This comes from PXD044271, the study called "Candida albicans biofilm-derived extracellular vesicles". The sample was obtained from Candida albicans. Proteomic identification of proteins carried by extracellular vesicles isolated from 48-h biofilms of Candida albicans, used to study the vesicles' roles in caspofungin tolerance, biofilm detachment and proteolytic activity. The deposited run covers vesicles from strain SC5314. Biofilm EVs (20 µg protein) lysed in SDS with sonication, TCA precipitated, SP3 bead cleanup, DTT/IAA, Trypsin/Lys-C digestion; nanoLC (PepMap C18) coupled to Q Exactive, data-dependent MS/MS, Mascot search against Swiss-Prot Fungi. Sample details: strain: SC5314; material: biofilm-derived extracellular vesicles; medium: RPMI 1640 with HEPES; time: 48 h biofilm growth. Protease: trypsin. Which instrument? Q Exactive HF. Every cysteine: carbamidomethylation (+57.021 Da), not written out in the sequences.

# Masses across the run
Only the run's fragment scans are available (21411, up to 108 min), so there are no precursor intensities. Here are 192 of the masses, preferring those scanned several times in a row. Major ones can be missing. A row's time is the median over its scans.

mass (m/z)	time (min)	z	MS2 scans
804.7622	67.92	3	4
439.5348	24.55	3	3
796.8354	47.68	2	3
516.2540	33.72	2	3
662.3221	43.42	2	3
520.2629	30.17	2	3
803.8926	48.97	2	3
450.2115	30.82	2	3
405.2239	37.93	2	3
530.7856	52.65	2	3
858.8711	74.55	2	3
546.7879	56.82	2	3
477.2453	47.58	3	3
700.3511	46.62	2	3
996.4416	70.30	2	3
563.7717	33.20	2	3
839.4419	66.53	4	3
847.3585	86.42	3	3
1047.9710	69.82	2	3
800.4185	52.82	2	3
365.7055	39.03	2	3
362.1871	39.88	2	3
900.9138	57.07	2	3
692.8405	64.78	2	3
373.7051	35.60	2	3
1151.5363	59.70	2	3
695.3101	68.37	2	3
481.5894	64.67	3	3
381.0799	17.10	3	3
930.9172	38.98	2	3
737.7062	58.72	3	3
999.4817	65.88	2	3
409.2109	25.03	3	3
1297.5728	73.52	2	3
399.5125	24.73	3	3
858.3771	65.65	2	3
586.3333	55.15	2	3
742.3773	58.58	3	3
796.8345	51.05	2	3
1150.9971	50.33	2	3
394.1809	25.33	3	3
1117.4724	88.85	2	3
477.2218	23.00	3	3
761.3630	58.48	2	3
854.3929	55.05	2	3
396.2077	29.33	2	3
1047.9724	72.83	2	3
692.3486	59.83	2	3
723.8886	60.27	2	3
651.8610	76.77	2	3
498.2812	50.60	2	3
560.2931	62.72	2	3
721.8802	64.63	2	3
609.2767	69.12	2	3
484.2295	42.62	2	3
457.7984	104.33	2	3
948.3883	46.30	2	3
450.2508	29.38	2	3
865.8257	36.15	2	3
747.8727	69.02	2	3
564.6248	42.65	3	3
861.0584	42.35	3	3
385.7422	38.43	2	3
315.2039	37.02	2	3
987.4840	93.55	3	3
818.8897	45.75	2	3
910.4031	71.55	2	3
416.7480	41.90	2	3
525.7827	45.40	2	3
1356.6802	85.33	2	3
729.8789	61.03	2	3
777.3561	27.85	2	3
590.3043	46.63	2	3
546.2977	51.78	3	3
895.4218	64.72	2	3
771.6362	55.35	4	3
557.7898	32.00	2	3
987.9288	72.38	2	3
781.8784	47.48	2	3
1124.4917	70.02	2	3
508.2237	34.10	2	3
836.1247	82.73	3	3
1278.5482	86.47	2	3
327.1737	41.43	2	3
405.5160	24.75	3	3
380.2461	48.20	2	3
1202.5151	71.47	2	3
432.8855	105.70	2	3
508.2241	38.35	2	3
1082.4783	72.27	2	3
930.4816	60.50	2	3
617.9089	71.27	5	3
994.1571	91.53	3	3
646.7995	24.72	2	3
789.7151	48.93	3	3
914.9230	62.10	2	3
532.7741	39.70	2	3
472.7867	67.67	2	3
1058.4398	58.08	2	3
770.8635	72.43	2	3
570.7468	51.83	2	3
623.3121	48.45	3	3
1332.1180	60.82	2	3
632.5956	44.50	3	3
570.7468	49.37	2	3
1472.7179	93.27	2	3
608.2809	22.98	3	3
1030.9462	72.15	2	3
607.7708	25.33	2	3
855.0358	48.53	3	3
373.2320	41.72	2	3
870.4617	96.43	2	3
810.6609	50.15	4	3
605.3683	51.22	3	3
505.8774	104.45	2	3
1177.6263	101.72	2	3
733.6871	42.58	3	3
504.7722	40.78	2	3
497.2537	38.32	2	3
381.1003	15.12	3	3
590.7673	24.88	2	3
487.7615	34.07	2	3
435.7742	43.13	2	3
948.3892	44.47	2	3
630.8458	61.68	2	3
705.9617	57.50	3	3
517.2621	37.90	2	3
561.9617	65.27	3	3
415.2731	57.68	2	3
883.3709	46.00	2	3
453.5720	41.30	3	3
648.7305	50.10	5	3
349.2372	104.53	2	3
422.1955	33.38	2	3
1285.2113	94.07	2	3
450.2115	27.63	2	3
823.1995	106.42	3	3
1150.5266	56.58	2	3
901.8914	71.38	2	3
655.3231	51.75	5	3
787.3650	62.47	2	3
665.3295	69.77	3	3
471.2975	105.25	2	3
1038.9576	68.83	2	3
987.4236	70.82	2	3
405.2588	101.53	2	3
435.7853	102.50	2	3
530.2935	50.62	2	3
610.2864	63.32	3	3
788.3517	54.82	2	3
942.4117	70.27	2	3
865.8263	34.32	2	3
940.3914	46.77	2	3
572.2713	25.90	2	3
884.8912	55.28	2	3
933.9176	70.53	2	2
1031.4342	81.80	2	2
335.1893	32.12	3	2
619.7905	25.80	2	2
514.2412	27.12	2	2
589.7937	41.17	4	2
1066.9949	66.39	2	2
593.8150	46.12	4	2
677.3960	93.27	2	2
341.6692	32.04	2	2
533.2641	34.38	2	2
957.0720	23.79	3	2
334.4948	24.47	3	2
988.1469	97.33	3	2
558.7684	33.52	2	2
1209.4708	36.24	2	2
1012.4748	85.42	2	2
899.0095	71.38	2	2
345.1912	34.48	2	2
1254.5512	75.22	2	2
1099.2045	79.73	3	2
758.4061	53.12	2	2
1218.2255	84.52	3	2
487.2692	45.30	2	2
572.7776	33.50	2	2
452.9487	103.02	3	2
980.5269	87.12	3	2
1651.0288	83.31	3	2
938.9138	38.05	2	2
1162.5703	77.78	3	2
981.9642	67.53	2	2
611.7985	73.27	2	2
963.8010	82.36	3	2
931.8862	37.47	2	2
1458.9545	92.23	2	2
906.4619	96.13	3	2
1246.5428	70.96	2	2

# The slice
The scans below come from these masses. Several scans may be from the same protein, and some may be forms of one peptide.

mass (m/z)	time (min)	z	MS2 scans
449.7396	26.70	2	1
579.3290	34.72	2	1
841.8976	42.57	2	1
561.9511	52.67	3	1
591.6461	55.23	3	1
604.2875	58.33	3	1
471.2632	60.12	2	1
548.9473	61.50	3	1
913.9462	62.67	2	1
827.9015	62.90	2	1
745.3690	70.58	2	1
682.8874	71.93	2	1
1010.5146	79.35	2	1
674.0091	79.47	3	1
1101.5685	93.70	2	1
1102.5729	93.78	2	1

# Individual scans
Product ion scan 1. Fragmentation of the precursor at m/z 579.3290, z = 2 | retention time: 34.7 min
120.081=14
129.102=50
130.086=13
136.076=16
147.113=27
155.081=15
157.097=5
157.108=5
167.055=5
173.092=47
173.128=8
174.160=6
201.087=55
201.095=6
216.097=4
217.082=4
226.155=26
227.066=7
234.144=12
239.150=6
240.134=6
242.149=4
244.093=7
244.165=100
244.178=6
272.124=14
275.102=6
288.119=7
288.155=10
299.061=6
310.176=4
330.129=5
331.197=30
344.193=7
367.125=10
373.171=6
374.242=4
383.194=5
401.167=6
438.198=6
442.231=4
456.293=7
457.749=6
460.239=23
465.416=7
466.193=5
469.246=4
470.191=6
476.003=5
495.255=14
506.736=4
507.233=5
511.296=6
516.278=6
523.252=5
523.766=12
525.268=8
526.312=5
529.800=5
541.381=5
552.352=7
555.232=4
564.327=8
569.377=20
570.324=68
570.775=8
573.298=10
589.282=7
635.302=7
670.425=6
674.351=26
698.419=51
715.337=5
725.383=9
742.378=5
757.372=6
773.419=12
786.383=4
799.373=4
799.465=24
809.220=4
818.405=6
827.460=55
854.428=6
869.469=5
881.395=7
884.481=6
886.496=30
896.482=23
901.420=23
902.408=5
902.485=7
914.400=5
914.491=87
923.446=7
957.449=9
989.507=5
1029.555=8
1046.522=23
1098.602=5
Peak assignments: 147.113 = y_1 +K | 244.165 = y_2 +P | 331.197 = y_3 +S | 460.239 = y_4 +E | 589.282 = y_5 +E | 902.485 = y_8 +SII | 456.293 = b_4 | 569.377 = b_5 +I | 698.419 = b_6 +E | 827.460 = b_7 +E | 914.491 = b_8 +S | 457.749 = b_8²⁺ | 129.102 = y_1-H2O | 130.086 = y_1-NH3 | 226.155 = y_2-H2O | 442.231 = y_4-H2O | 239.150 = b_2-NH3 | 552.352 = b_5-NH3 | 896.482 = b_8-H2O | 541.381 = a_5 | 670.425 = a_6 | 799.465 = a_7 | 886.496 = a_8 | 570.324 = prec-H2O²⁺ | 217.082 = int ES
Best candidate: RVSIIEESPK
Estimated confidence: 0.99
Competing matches: n/a

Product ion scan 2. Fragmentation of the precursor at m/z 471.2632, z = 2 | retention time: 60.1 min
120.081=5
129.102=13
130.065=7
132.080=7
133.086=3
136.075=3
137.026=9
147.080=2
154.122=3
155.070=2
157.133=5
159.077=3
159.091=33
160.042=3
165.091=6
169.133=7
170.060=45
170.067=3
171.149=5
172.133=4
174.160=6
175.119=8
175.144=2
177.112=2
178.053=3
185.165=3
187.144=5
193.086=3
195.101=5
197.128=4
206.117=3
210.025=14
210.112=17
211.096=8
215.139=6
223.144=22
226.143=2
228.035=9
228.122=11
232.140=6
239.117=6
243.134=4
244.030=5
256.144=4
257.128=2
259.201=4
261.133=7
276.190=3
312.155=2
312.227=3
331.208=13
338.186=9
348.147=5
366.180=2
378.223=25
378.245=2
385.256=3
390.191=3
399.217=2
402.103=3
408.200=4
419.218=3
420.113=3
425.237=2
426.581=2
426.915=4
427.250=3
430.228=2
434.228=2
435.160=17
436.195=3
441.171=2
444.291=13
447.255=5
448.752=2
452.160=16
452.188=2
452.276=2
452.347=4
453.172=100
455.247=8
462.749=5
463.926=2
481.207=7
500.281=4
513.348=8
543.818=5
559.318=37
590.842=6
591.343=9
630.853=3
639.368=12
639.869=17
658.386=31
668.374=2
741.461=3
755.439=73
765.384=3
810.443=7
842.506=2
Peak assignments: 175.119 = y_1 +R | 232.140 = y_2 +G | 331.208 = y_3 +V | 444.291 = y_4 +L | 559.318 = y_5 +D | 658.386 = y_6 +V | 755.439 = y_7 +P | 378.223 = y_7²⁺ | 256.144 = a_2 | 462.749 = prec-NH3²⁺ | 312.155 = int PVD | 425.237 = int PVDL | 159.091 = immonium W
Best candidate: WPVDLVGR
Estimated confidence: 0.99
Competing matches: n/a

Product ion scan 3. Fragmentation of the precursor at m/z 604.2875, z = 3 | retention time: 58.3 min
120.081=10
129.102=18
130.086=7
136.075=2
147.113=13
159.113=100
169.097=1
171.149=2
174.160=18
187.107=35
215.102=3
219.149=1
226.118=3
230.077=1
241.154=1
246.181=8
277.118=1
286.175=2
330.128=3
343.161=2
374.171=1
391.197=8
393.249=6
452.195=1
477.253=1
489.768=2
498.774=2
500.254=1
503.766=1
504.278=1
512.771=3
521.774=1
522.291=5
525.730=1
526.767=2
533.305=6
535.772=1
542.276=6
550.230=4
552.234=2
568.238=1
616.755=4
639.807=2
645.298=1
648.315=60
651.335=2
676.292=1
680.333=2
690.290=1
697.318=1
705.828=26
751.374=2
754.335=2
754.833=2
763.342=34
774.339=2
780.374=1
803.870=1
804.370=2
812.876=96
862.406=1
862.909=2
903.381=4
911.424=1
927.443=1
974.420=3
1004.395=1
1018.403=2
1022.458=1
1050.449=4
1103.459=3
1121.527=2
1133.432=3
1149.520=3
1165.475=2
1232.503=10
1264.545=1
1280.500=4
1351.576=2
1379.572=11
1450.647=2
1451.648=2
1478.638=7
Peak assignments: 147.113 = y_1 +K | 246.181 = y_2 +V | 393.249 = y_3 +F | 522.291 = y_4 +E | 651.335 = y_5 +E | 780.374 = y_6 +E | 927.443 = y_7 +F | 542.276 = y_8²⁺ +R | 648.315 = y_10²⁺ +PD | 705.828 = y_11²⁺ +D | 763.342 = y_12²⁺ +D | 812.876 = y_13²⁺ +V | 862.406 = y_14²⁺ +V | 187.107 = b_2 +SV | 286.175 = b_3 +V | 129.102 = y_1-H2O | 130.086 = y_1-NH3 | 504.278 = y_4-H2O | 639.807 = y_10-NH3²⁺ | 697.318 = y_11-NH3²⁺ | 754.335 = y_12-H2O²⁺ | 754.833 = y_12-NH3²⁺ | 803.870 = y_13-H2O²⁺ | 804.370 = y_13-NH3²⁺ | 169.097 = b_2-H2O | 774.339 = b_13-H2O²⁺ | 159.113 = a_2 | 215.102 = int VD | 277.118 = int FE | 330.128 = int VDD | 645.298 = int PDRFE | 120.081 = immonium F | 862.909 = y_14²⁺ M+1
Best candidate: SVVDDPDRFEEEFVK
Estimated confidence: 0.99
Competing matches: n/a

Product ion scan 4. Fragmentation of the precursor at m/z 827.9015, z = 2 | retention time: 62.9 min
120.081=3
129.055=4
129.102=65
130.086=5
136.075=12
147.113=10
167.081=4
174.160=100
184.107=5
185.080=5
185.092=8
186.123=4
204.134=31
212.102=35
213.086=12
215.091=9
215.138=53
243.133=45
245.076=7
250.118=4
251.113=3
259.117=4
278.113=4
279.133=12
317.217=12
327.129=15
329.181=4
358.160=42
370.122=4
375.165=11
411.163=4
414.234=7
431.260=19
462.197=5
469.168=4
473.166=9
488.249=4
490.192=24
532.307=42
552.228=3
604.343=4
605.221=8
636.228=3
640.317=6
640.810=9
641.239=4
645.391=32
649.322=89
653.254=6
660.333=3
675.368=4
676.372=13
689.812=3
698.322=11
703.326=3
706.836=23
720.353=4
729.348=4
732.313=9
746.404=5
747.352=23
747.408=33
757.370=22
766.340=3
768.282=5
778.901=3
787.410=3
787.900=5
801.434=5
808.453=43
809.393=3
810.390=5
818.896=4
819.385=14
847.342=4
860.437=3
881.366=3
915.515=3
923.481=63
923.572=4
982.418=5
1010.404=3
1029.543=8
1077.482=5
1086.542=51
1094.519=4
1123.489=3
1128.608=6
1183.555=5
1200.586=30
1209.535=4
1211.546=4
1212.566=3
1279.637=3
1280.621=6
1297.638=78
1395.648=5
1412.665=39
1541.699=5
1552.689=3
Peak assignments: 147.113 = y_1 +K | 204.134 = y_2 +G | 317.217 = y_3 +L | 431.260 = y_4 +N | 532.307 = y_5 +T | 645.391 = y_6 +L | 808.453 = y_7 +Y | 923.481 = y_8 +D | 1086.542 = y_9 +Y | 1200.586 = y_10 +N | 1297.638 = y_11 +P | 649.322 = y_11²⁺ | 1412.665 = y_12 +D | 706.836 = y_12²⁺ | 1541.699 = y_13 +E | 243.133 = b_2 +LE | 358.160 = b_3 +D | 732.313 = b_6 +PNY | 847.342 = b_7 +D | 1010.404 = b_8 +Y | 1123.489 = b_9 +L | 129.102 = y_1-H2O | 130.086 = y_1-NH3 | 186.123 = y_2-H2O | 414.234 = y_4-NH3 | 1183.555 = y_10-NH3 | 1279.637 = y_11-H2O | 1280.621 = y_11-NH3 | 640.317 = y_11-H2O²⁺ | 640.810 = y_11-NH3²⁺ | 1395.648 = y_12-NH3 | 698.322 = y_12-NH3²⁺ | 552.228 = b_5-NH3 | 215.138 = a_2 | 982.418 = a_8 | 818.896 = prec-H2O²⁺ | 819.385 = prec-NH3²⁺ | 184.107 = int PN-CO | 185.092 = int DP-CO | 212.102 = int PN | 213.086 = int DP | 245.076 = int ED | 250.118 = int NY-CO | 278.113 = int NY | 327.129 = int DPN | 329.181 = int LTN | 375.165 = int PNY | 490.192 = int DPNY | 653.254 = int PNYDY | 766.340 = int PNYDYL | 136.075 = immonium Y
Best candidate: LEDPNYDYLTNLGK
Estimated confidence: 0.99
Competing matches: n/a

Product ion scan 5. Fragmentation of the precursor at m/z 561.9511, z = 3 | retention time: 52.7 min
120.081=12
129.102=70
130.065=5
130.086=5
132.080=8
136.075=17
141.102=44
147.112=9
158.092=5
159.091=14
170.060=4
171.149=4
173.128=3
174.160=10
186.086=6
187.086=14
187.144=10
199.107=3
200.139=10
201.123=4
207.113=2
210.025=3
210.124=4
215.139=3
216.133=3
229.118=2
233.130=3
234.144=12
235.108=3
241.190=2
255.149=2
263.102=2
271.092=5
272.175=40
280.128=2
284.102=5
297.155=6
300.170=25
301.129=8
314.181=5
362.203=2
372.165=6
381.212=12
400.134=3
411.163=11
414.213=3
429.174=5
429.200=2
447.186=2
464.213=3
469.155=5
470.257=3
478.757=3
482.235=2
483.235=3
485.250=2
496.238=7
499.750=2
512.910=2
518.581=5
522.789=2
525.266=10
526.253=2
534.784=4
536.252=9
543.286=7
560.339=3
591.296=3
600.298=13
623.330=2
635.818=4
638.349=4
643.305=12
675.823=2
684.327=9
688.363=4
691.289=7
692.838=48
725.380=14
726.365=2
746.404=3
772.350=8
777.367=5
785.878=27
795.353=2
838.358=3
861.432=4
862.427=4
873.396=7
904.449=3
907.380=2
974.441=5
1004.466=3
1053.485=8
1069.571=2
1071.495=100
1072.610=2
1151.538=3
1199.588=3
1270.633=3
Peak assignments: 147.112 = y_1 +K | 234.144 = y_2 +S | 381.212 = y_3 +F | 496.238 = y_4 +D | 643.305 = y_5 +F | 772.350 = y_6 +E | 873.396 = y_7 +T | 974.441 = y_8 +T | 1071.495 = y_9 +P | 536.252 = y_9²⁺ | 1199.588 = y_10 +K | 600.298 = y_10²⁺ | 1270.633 = y_11 +A | 635.818 = y_11²⁺ | 692.838 = y_12²⁺ +N | 785.878 = y_13²⁺ +W | 300.170 = b_2 +LW | 414.213 = b_3 +N | 485.250 = b_4 +A | 129.102 = y_1-H2O | 130.086 = y_1-NH3 | 216.133 = y_2-H2O | 1053.485 = y_9-H2O | 591.296 = y_10-H2O²⁺ | 684.327 = y_12-NH3²⁺ | 777.367 = y_13-NH3²⁺ | 272.175 = a_2 | 158.092 = int NA-CO | 186.086 = int NA | 199.107 = int PT | 200.139 = int AK | 207.113 = int FS-CO | 235.108 = int FS | 263.102 = int FD | 301.129 = int WN | 314.181 = int NAK | 372.165 = int WNA | 429.200 = int PTTE | 691.289 = int PTTEFD | 120.081 = immonium F | 159.091 = immonium W
Best candidate: LWNAKPTTEFDFSK
Estimated confidence: 0.99
Competing matches: n/a

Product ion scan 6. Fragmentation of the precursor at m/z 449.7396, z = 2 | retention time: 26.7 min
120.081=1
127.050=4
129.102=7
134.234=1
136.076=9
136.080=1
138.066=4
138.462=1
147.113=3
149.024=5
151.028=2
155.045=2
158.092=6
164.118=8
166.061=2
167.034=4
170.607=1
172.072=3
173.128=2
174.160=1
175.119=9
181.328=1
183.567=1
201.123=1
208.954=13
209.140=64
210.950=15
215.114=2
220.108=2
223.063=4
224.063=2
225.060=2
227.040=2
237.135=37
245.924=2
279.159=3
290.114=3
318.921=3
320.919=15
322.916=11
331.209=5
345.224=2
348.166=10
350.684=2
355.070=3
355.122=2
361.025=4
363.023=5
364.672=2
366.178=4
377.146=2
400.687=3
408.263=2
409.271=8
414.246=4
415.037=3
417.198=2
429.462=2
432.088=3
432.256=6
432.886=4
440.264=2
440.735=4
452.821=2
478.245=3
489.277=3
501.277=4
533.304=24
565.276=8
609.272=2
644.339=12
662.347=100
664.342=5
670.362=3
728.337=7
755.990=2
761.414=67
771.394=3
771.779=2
Peak assignments: 175.119 = y_1 +R | 345.224 = y_3 +LG | 432.256 = y_4 +S | 533.304 = y_5 +T | 662.347 = y_6 +E | 761.414 = y_7 +V | 237.135 = b_2 +HV | 366.178 = b_3 +E | 158.092 = y_1-NH3 | 215.114 = y_2-NH3 | 414.246 = y_4-H2O | 644.339 = y_6-H2O | 348.166 = b_3-H2O | 209.140 = a_2 | 440.735 = prec-H2O²⁺ | 173.128 = int SL-CO | 201.123 = int SL | 417.198 = int VETS
Best candidate: HVETSLGR
Estimated confidence: 0.99
Competing matches: n/a

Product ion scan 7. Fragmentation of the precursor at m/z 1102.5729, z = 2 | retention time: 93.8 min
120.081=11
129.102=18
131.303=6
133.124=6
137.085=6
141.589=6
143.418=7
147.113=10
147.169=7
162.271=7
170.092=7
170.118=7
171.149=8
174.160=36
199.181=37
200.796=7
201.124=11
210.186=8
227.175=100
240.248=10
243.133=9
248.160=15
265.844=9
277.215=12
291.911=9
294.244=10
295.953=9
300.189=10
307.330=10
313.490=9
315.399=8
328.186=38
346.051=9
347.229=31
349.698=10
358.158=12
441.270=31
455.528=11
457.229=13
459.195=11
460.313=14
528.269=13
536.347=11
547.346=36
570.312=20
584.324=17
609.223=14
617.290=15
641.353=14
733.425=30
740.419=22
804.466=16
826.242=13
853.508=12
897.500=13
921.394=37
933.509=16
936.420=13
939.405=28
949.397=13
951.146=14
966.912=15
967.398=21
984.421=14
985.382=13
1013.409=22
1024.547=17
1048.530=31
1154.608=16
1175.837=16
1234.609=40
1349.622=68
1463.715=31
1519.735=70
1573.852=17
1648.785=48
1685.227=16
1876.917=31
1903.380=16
Peak assignments: 147.113 = y_1 +K | 248.160 = y_2 +T | 347.229 = y_3 +V | 460.313 = y_4 +I | 547.346 = y_5 +S | 733.425 = y_6 +W | 804.466 = y_7 +A | 933.509 = y_8 +E | 1048.530 = y_9 +D | 1234.609 = y_10 +W | 1519.735 = y_13 +GLD | 1648.785 = y_14 +E | 227.175 = b_2 +IL | 441.270 = b_4 +VD | 740.419 = b_7 +LEG | 853.508 = b_8 +L | 1154.608 = b_10 +DW | 129.102 = y_1-H2O | 536.347 = b_5-H2O | 199.181 = a_2 | 201.124 = int SI | 243.133 = int LE | 300.189 = int SIV | 328.186 = int LVD | 358.158 = int DLE | 457.229 = int VDLE
Best candidate: ILVDLEGLDWDEAWSIVTK selected as M+2
Estimated confidence: 0.99
Competing matches: n/a

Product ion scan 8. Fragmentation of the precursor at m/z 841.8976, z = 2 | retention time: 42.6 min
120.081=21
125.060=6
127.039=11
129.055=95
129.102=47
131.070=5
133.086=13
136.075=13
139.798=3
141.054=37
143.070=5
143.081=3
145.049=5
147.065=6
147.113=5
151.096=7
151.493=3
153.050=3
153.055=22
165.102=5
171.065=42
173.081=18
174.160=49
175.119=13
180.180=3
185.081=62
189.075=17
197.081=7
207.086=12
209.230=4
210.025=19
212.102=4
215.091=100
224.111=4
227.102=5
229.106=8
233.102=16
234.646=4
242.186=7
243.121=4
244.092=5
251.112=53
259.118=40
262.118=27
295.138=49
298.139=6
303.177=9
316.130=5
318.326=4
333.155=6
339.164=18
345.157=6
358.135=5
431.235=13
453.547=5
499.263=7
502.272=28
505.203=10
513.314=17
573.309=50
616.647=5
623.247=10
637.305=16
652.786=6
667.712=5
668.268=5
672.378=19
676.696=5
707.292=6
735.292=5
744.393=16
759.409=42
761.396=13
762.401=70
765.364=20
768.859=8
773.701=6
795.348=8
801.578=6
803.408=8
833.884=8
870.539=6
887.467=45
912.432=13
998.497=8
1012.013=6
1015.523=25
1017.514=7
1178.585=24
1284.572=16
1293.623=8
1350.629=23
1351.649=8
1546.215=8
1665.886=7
Peak assignments: 175.119 = y_1 +R | 303.177 = y_2 +Q | 431.235 = y_3 +Q | 502.272 = y_4 +A | 573.309 = y_5 +A | 672.378 = y_6 +V | 759.409 = y_7 +S | 887.467 = y_8 +Q | 1015.523 = y_9 +Q | 1178.585 = y_10 +Y | 1293.623 = y_11 +D | 1350.629 = y_12 +G | 262.118 = b_2 +FN | 333.155 = b_3 +A | 505.203 = b_5 +GD | 668.268 = b_6 +Y | 998.497 = y_9-NH3 | 499.263 = y_9-H2O²⁺ | 316.130 = b_3-NH3 | 244.092 = int AGD | 358.135 = int NAGD | 120.081 = immonium F | 136.075 = immonium Y
Best candidate: FNAGDYQQSVAAQQR
Estimated confidence: 0.99
Competing matches: n/a

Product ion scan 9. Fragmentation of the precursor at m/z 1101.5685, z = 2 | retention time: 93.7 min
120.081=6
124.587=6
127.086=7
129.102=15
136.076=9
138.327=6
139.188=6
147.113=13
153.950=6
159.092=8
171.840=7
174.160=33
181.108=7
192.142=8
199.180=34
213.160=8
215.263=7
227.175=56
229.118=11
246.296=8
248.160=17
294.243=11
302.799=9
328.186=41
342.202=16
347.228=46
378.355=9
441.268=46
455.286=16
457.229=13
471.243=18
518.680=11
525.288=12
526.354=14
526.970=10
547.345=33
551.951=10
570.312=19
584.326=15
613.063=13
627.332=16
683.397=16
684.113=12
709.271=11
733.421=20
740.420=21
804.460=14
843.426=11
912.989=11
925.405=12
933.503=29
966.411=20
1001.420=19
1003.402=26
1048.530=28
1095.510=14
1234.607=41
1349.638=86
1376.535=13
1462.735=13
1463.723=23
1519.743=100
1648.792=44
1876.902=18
Peak assignments: 147.113 = y_1 +K | 248.160 = y_2 +T | 347.228 = y_3 +V | 547.345 = y_5 +SI | 733.421 = y_6 +W | 804.460 = y_7 +A | 933.503 = y_8 +E | 1048.530 = y_9 +D | 1234.607 = y_10 +W | 1349.638 = y_11 +D | 1519.743 = y_13 +GL | 1648.792 = y_14 +E | 1876.902 = y_16 +DL | 227.175 = b_2 +IL | 441.268 = b_4 +VD | 683.397 = b_6 +LE | 740.420 = b_7 +G | 129.102 = y_1-H2O | 199.180 = a_2 | 213.160 = int LV | 229.118 = int DL | 328.186 = int LVD | 457.229 = int VDLE | 159.092 = immonium W
Best candidate: ILVDLEGLDWDEAWSIVTK
Estimated confidence: 0.99
Competing matches: n/a

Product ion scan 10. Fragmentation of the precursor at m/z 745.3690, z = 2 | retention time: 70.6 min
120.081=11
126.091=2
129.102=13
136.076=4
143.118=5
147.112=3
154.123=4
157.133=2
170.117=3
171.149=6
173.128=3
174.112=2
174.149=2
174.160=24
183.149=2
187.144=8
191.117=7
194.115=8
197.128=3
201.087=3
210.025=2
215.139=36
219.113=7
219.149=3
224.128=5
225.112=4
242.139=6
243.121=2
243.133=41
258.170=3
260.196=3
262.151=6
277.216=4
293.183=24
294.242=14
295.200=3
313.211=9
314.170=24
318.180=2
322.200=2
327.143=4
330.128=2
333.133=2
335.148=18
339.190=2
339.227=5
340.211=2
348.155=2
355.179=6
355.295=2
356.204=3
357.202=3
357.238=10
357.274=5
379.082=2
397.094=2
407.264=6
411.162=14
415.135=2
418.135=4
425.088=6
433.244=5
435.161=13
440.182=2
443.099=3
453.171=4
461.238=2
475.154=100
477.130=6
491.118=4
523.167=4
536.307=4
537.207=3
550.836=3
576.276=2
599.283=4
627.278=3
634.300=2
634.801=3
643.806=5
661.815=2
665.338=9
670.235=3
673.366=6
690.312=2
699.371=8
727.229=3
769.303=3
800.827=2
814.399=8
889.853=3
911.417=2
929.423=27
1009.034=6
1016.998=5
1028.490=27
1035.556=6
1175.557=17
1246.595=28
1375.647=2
Peak assignments: 147.112 = y_1 +K | 260.196 = y_2 +L | 407.264 = y_3 +F | 536.307 = y_4 +E | 699.371 = y_5 +Y | 814.399 = y_6 +D | 929.423 = y_7 +D | 1028.490 = y_8 +V | 1175.557 = y_9 +F | 1246.595 = y_10 +A | 1375.647 = y_11 +E | 243.133 = b_2 +LE | 314.170 = b_3 +A | 461.238 = b_4 +F | 129.102 = y_1-H2O | 911.417 = y_7-H2O | 215.139 = a_2 | 433.244 = a_4 | 318.180 = int AFV | 330.128 = int VDD | 348.155 = int EAF | 440.182 = int YEF | 523.167 = int DDYE | 120.081 = immonium F | 136.076 = immonium Y
Best candidate: LEAFVDDYEFLK selected as M+1
Estimated confidence: 0.99
Competing matches: n/a

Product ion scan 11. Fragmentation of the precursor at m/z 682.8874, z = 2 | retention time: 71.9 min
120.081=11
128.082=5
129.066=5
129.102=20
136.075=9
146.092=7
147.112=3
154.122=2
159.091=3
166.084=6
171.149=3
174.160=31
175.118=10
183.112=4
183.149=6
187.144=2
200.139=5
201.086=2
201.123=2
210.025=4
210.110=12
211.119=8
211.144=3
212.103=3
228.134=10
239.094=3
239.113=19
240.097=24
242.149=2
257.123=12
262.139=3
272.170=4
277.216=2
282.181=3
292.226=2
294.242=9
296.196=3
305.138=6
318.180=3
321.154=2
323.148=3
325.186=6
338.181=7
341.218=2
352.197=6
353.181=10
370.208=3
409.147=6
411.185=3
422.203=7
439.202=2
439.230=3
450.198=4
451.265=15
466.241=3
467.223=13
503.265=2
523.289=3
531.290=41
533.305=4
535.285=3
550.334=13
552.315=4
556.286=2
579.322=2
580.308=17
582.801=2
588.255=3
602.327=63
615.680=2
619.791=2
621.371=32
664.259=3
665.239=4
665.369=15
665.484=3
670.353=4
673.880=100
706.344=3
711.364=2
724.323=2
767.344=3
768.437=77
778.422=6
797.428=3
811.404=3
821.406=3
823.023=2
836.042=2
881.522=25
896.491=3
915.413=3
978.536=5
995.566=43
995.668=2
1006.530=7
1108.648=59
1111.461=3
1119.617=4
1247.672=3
Peak assignments: 175.118 = y_1 +R | 338.181 = y_2 +Y | 451.265 = y_3 +I | 550.334 = y_4 +V | 621.371 = y_5 +A | 768.437 = y_6 +F | 881.522 = y_7 +I | 995.566 = y_8 +N | 1108.648 = y_9 +L | 257.123 = b_2 +QQ | 370.208 = b_3 +L | 321.154 = y_2-NH3 | 533.305 = y_4-NH3 | 978.536 = y_8-NH3 | 239.113 = b_2-H2O | 240.097 = b_2-NH3 | 352.197 = b_3-H2O | 353.181 = b_3-NH3 | 466.241 = b_4-H2O | 467.223 = b_4-NH3 | 579.322 = b_5-H2O | 580.308 = b_5-NH3 | 797.428 = b_7-H2O | 896.491 = b_8-H2O | 673.880 = prec-H2O²⁺ | 200.139 = int LN-CO | 228.134 = int LN | 242.149 = int QL | 318.180 = int FAV | 341.218 = int LNI | 120.081 = immonium F | 136.075 = immonium Y
Best candidate: QQLNIFAVIYR
Estimated confidence: 0.99
Competing matches: n/a

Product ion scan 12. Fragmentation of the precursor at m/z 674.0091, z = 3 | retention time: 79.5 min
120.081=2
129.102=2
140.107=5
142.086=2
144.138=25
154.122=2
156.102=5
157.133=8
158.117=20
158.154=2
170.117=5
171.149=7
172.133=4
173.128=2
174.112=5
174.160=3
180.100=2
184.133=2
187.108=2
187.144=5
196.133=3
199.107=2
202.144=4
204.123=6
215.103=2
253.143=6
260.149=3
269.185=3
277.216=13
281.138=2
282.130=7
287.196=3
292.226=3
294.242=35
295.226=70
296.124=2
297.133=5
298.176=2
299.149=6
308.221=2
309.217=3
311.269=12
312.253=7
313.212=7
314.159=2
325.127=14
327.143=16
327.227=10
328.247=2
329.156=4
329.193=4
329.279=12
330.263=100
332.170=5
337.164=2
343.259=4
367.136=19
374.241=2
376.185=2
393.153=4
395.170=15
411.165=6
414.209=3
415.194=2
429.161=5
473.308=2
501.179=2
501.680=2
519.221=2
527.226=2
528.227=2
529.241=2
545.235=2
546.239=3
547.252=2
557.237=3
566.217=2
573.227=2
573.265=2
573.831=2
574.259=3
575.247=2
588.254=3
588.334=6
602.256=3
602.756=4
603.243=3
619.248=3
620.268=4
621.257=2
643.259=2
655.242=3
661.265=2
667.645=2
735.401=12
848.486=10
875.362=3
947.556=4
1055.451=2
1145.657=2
Peak assignments: 374.241 = y_3 +QVK | 473.308 = y_4 +V | 588.334 = y_5 +D | 735.401 = y_6 +F | 848.486 = y_7 +L | 947.556 = y_8 +V | 1145.657 = y_10 +PT | 546.239 = b_5 | 661.265 = b_6 +D | 875.362 = b_8 +VD | 129.102 = y_1-H2O | 429.161 = b_4-H2O | 528.227 = b_5-H2O | 643.259 = b_6-H2O | 1055.451 = b_10-H2O | 120.081 = immonium F
Best candidate: ETTDVDVDPTVLFDVQVK
Estimated confidence: 0.90
Competing matches: n/a

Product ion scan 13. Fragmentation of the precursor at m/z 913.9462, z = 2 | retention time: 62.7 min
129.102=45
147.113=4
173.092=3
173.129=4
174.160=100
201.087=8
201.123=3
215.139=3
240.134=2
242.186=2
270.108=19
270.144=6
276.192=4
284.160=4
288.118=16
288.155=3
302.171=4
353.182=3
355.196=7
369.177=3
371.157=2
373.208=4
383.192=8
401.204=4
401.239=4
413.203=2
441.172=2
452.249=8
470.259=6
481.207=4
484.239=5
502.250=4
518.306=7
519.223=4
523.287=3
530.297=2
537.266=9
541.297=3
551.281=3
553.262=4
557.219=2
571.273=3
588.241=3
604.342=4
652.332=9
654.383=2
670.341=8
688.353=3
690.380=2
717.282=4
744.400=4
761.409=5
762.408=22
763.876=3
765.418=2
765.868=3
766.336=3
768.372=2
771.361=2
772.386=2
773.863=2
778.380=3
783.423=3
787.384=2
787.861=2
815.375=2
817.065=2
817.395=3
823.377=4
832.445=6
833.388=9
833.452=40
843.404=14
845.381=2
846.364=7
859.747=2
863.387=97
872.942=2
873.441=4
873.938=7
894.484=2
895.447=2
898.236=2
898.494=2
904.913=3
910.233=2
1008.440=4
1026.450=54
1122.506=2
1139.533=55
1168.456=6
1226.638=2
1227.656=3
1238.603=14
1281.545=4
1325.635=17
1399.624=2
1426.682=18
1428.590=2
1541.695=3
Peak assignments: 147.113 = y_1 +K | 537.266 = y_4 +NFE | 766.336 = y_6 +ND | 863.387 = y_7 +P | 1026.450 = y_8 +Y | 1139.533 = y_9 +L | 1238.603 = y_10 +V | 1325.635 = y_11 +S | 1426.682 = y_12 +T | 201.087 = b_2 +AE | 288.118 = b_3 +S | 401.204 = b_4 +I | 502.250 = b_5 +T | 688.353 = b_7 +SV | 129.102 = y_1-H2O | 845.381 = y_7-H2O | 846.364 = y_7-NH3 | 1008.440 = y_8-H2O | 1122.506 = y_9-NH3 | 270.108 = b_3-H2O | 383.192 = b_4-H2O | 484.239 = b_5-H2O | 571.273 = b_6-H2O | 670.341 = b_7-H2O | 783.423 = b_8-H2O | 173.092 = a_2 | 373.208 = a_4 | 173.129 = int SI-CO | 201.123 = int SI | 215.139 = int IT | 270.144 = int TSV-H2O | 284.160 = int SIT-H2O | 288.155 = int TSV | 302.171 = int SIT | 401.239 = int ITSV | 441.172 = int PNDN | 588.241 = int PNDNF | 717.282 = int PNDNFE
Best candidate: AESITSVLYPNDNFEK
Estimated confidence: 0.99
Competing matches: n/a

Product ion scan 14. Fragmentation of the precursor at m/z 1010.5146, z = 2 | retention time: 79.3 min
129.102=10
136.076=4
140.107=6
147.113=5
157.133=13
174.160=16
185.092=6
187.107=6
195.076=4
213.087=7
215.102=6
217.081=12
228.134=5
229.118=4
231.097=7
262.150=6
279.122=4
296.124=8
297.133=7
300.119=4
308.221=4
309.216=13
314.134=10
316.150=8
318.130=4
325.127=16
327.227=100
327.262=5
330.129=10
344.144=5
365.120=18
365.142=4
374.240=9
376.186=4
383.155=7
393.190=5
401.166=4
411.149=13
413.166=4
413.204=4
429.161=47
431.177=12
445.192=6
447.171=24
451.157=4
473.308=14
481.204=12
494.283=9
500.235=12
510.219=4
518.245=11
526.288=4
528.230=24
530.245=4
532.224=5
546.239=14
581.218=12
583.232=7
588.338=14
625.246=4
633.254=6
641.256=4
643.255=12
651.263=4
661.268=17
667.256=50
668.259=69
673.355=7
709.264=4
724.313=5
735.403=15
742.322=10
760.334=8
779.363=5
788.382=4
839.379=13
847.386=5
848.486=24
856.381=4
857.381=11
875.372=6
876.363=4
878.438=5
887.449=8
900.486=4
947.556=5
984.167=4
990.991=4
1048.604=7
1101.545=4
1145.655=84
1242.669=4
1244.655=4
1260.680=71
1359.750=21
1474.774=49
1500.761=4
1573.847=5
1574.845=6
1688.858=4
Same neutral mass as scan 12, at another charge and at about the same time. Shared peaks include scan 12's b_6, y_3, y_4, y_5, y_6, y_7, y_8 and y_10.
Peak assignments: 147.113 = y_1 +K | 374.240 = y_3 +QV | 473.308 = y_4 +V | 588.338 = y_5 +D | 735.403 = y_6 +F | 848.486 = y_7 +L | 947.556 = y_8 +V | 1048.604 = y_9 +T | 1145.655 = y_10 +P | 1260.680 = y_11 +D | 1359.750 = y_12 +V | 1474.774 = y_13 +D | 1573.847 = y_14 +V | 1688.858 = y_15 +D | 231.097 = b_2 +ET | 447.171 = b_4 +TD | 546.239 = b_5 +V | 661.268 = b_6 +D | 760.334 = b_7 +V | 129.102 = y_1-H2O | 1242.669 = y_11-H2O | 213.087 = b_2-H2O | 314.134 = b_3-H2O | 429.161 = b_4-H2O | 528.230 = b_5-H2O | 643.255 = b_6-H2O | 742.322 = b_7-H2O | 518.245 = a_5 | 187.107 = int DV-CO | 215.102 = int DV | 217.081 = int TD | 228.134 = int VQ | 300.119 = int TTD-H2O | 316.150 = int TDV | 318.130 = int TTD | 330.129 = int DVD | 376.186 = int LFD | 413.204 = int VDPT | 431.177 = int TDVD | 673.355 = int PTVLFD | 1574.845 = y_14 M+1
Best candidate: ETTDVDVDPTVLFDVQVK
Estimated confidence: 0.99
Competing matches: n/a

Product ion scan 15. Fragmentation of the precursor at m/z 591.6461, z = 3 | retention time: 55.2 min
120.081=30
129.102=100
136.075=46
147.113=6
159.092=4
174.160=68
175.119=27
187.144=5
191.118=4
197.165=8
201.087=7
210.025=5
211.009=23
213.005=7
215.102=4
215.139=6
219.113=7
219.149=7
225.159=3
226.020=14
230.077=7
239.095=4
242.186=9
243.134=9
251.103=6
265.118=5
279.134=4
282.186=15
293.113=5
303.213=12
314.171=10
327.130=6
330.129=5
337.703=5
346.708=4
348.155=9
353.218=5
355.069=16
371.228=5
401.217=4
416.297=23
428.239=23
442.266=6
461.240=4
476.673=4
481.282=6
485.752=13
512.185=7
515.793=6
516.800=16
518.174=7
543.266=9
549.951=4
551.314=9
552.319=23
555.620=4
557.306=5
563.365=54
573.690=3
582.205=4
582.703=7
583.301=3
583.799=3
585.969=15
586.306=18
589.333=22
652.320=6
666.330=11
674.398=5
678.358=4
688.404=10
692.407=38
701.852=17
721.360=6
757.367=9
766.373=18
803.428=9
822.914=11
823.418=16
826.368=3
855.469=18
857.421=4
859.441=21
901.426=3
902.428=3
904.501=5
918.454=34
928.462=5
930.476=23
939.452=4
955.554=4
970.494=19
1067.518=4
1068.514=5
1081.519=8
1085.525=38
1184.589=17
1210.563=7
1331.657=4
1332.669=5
Peak assignments: 175.119 = y_1 +R | 303.213 = y_2 +K | 416.297 = y_3 +L | 563.365 = y_4 +F | 282.186 = y_4²⁺ | 692.407 = y_5 +E | 346.708 = y_5²⁺ | 855.469 = y_6 +Y | 428.239 = y_6²⁺ | 970.494 = y_7 +D | 485.752 = y_7²⁺ | 1085.525 = y_8 +D | 543.266 = y_8²⁺ | 1184.589 = y_9 +V | 1331.657 = y_10 +F | 666.330 = y_10²⁺ | 701.852 = y_11²⁺ +A | 766.373 = y_12²⁺ +E | 822.914 = y_13²⁺ +L | 242.186 = b_2 +KL | 371.228 = b_3 +E | 442.266 = b_4 +A | 589.333 = b_5 +F | 688.404 = b_6 +V | 803.428 = b_7 +D | 918.454 = b_8 +D | 1081.519 = b_9 +Y | 1210.563 = b_10 +E | 674.398 = y_5-H2O | 337.703 = y_5-H2O²⁺ | 1067.518 = y_8-H2O | 583.799 = y_9-H2O²⁺ | 757.367 = y_12-H2O²⁺ | 225.159 = b_2-NH3 | 353.218 = b_3-H2O | 901.426 = b_8-NH3 | 585.969 = prec-NH3³⁺ | 191.118 = int AF-CO | 201.087 = int EA | 215.102 = int VD | 215.139 = int LE-CO | 219.113 = int AF | 243.134 = int LE | 265.118 = int YE-CO | 293.113 = int YE | 314.171 = int LEA | 330.129 = int VDD | 348.155 = int EAF | 461.240 = int LEAF | 120.081 = immonium F | 136.075 = immonium Y | 586.306 = prec-NH3³⁺ M+1 | 823.418 = y_13²⁺ M+1 | 902.428 = b_8-NH3 M+1 | 1068.514 = y_8-H2O M+1 | 1332.669 = y_10 M+1
Best candidate: KLEAFVDDYEFLKR
Estimated confidence: 0.99
Competing matches: n/a

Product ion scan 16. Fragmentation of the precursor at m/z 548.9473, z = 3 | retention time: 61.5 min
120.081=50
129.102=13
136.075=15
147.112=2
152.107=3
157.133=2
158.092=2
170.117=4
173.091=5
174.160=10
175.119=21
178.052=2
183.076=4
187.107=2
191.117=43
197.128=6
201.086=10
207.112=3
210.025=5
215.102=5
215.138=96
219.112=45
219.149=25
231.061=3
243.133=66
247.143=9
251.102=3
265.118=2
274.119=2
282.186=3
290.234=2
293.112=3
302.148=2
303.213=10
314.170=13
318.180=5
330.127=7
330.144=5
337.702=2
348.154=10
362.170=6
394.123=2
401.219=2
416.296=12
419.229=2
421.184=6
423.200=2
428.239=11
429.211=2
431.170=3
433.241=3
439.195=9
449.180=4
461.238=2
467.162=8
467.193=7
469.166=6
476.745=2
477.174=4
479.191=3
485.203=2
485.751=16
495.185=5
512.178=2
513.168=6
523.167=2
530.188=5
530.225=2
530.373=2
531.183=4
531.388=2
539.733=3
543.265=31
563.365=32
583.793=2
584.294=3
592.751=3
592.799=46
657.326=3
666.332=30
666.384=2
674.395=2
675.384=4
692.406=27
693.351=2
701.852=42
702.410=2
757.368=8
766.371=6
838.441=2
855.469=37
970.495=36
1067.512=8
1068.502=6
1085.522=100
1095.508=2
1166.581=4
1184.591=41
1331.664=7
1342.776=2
Compared with scan 15, the neutral mass is about 128.10 Da lighter. The peaks in common include scan 15's y_7²⁺, y_8, y_8²⁺, y_9, y_10, y_10²⁺, y_11²⁺ and y_12²⁺. Shifted by that mass: that scan's b_3 to 243.133 (b_2 here), b_4 to 314.170 (b_3 here), b_5 to 461.238 (b_4 here).
Peak assignments: 175.119 = y_1 +R | 303.213 = y_2 +K | 416.296 = y_3 +L | 563.365 = y_4 +F | 282.186 = y_4²⁺ | 692.406 = y_5 +E | 855.469 = y_6 +Y | 428.239 = y_6²⁺ | 970.495 = y_7 +D | 485.751 = y_7²⁺ | 1085.522 = y_8 +D | 543.265 = y_8²⁺ | 1184.591 = y_9 +V | 592.799 = y_9²⁺ | 1331.664 = y_10 +F | 666.332 = y_10²⁺ | 701.852 = y_11²⁺ +A | 766.371 = y_12²⁺ +E | 243.133 = b_2 +LE | 314.170 = b_3 +A | 461.238 = b_4 +F | 158.092 = y_1-NH3 | 674.395 = y_5-H2O | 675.384 = y_5-NH3 | 337.702 = y_5-H2O²⁺ | 838.441 = y_6-NH3 | 419.229 = y_6-H2O²⁺ | 476.745 = y_7-H2O²⁺ | 1067.512 = y_8-H2O | 1068.502 = y_8-NH3 | 1166.581 = y_9-H2O | 583.793 = y_9-H2O²⁺ | 757.368 = y_12-H2O²⁺ | 657.326 = b_6-H2O | 215.138 = a_2 | 433.241 = a_4 | 173.091 = int EA-CO | 183.076 = int EA-H2O | 187.107 = int VD-CO | 191.117 = int AF-CO | 201.086 = int EA | 215.102 = int VD | 219.112 = int AF | 219.149 = int FV-CO | 231.061 = int DD | 247.143 = int FV | 265.118 = int YE-CO | 293.112 = int YE | 318.180 = int AFV | 330.127 = int VDD | 330.144 = int EAF-H2O | 348.154 = int EAF | 362.170 = int FVD | 394.123 = int DDY | 523.167 = int DDYE | 120.081 = immonium F | 136.075 = immonium Y | 584.294 = y_9-H2O²⁺ M+1
Best candidate: LEAFVDDYEFLKR
Estimated confidence: 0.99
Competing matches: n/a

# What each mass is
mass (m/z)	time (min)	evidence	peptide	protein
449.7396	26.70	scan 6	HVETSLGR	GPH1
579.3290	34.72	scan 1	RVSIIEESPK	GPH1
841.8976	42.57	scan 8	FNAGDYQQSVAAQQR	GPH1
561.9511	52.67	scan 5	LWNAKPTTEFDFSK	GPH1
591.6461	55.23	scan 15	KLEAFVDDYEFLKR	GPH1
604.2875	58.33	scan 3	SVVDDPDRFEEEFVK	GPH1
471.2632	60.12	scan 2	WPVDLVGR	GPH1
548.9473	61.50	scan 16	LEAFVDDYEFLKR	GPH1
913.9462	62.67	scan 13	AESITSVLYPNDNFEK	GPH1
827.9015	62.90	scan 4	LEDPNYDYLTNLGK	GPH1
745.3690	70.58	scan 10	LEAFVDDYEFLK selected as M+1	GPH1
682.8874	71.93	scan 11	QQLNIFAVIYR	GPH1
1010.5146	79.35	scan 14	ETTDVDVDPTVLFDVQVK	GPH1
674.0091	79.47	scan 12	ETTDVDVDPTVLFDVQVK	GPH1
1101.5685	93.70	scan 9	ILVDLEGLDWDEAWSIVTK	GPH1
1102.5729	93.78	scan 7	ILVDLEGLDWDEAWSIVTK selected as M+2	GPH1

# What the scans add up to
- Scans 1, 2, 3, 4, 5, 6, 7, 8, 9, 10, 11, 12, 13, 14, 15 and 16: 14 peptides of Alpha-1,4 glucan phosphorylase (GPH1, A0A1D8PQQ3). These scans cover residues 68-90, 298-342, 400-418, 435-442, 475-484, 555-568, 571-584, 602-619 and 627-637 of its 900 residues.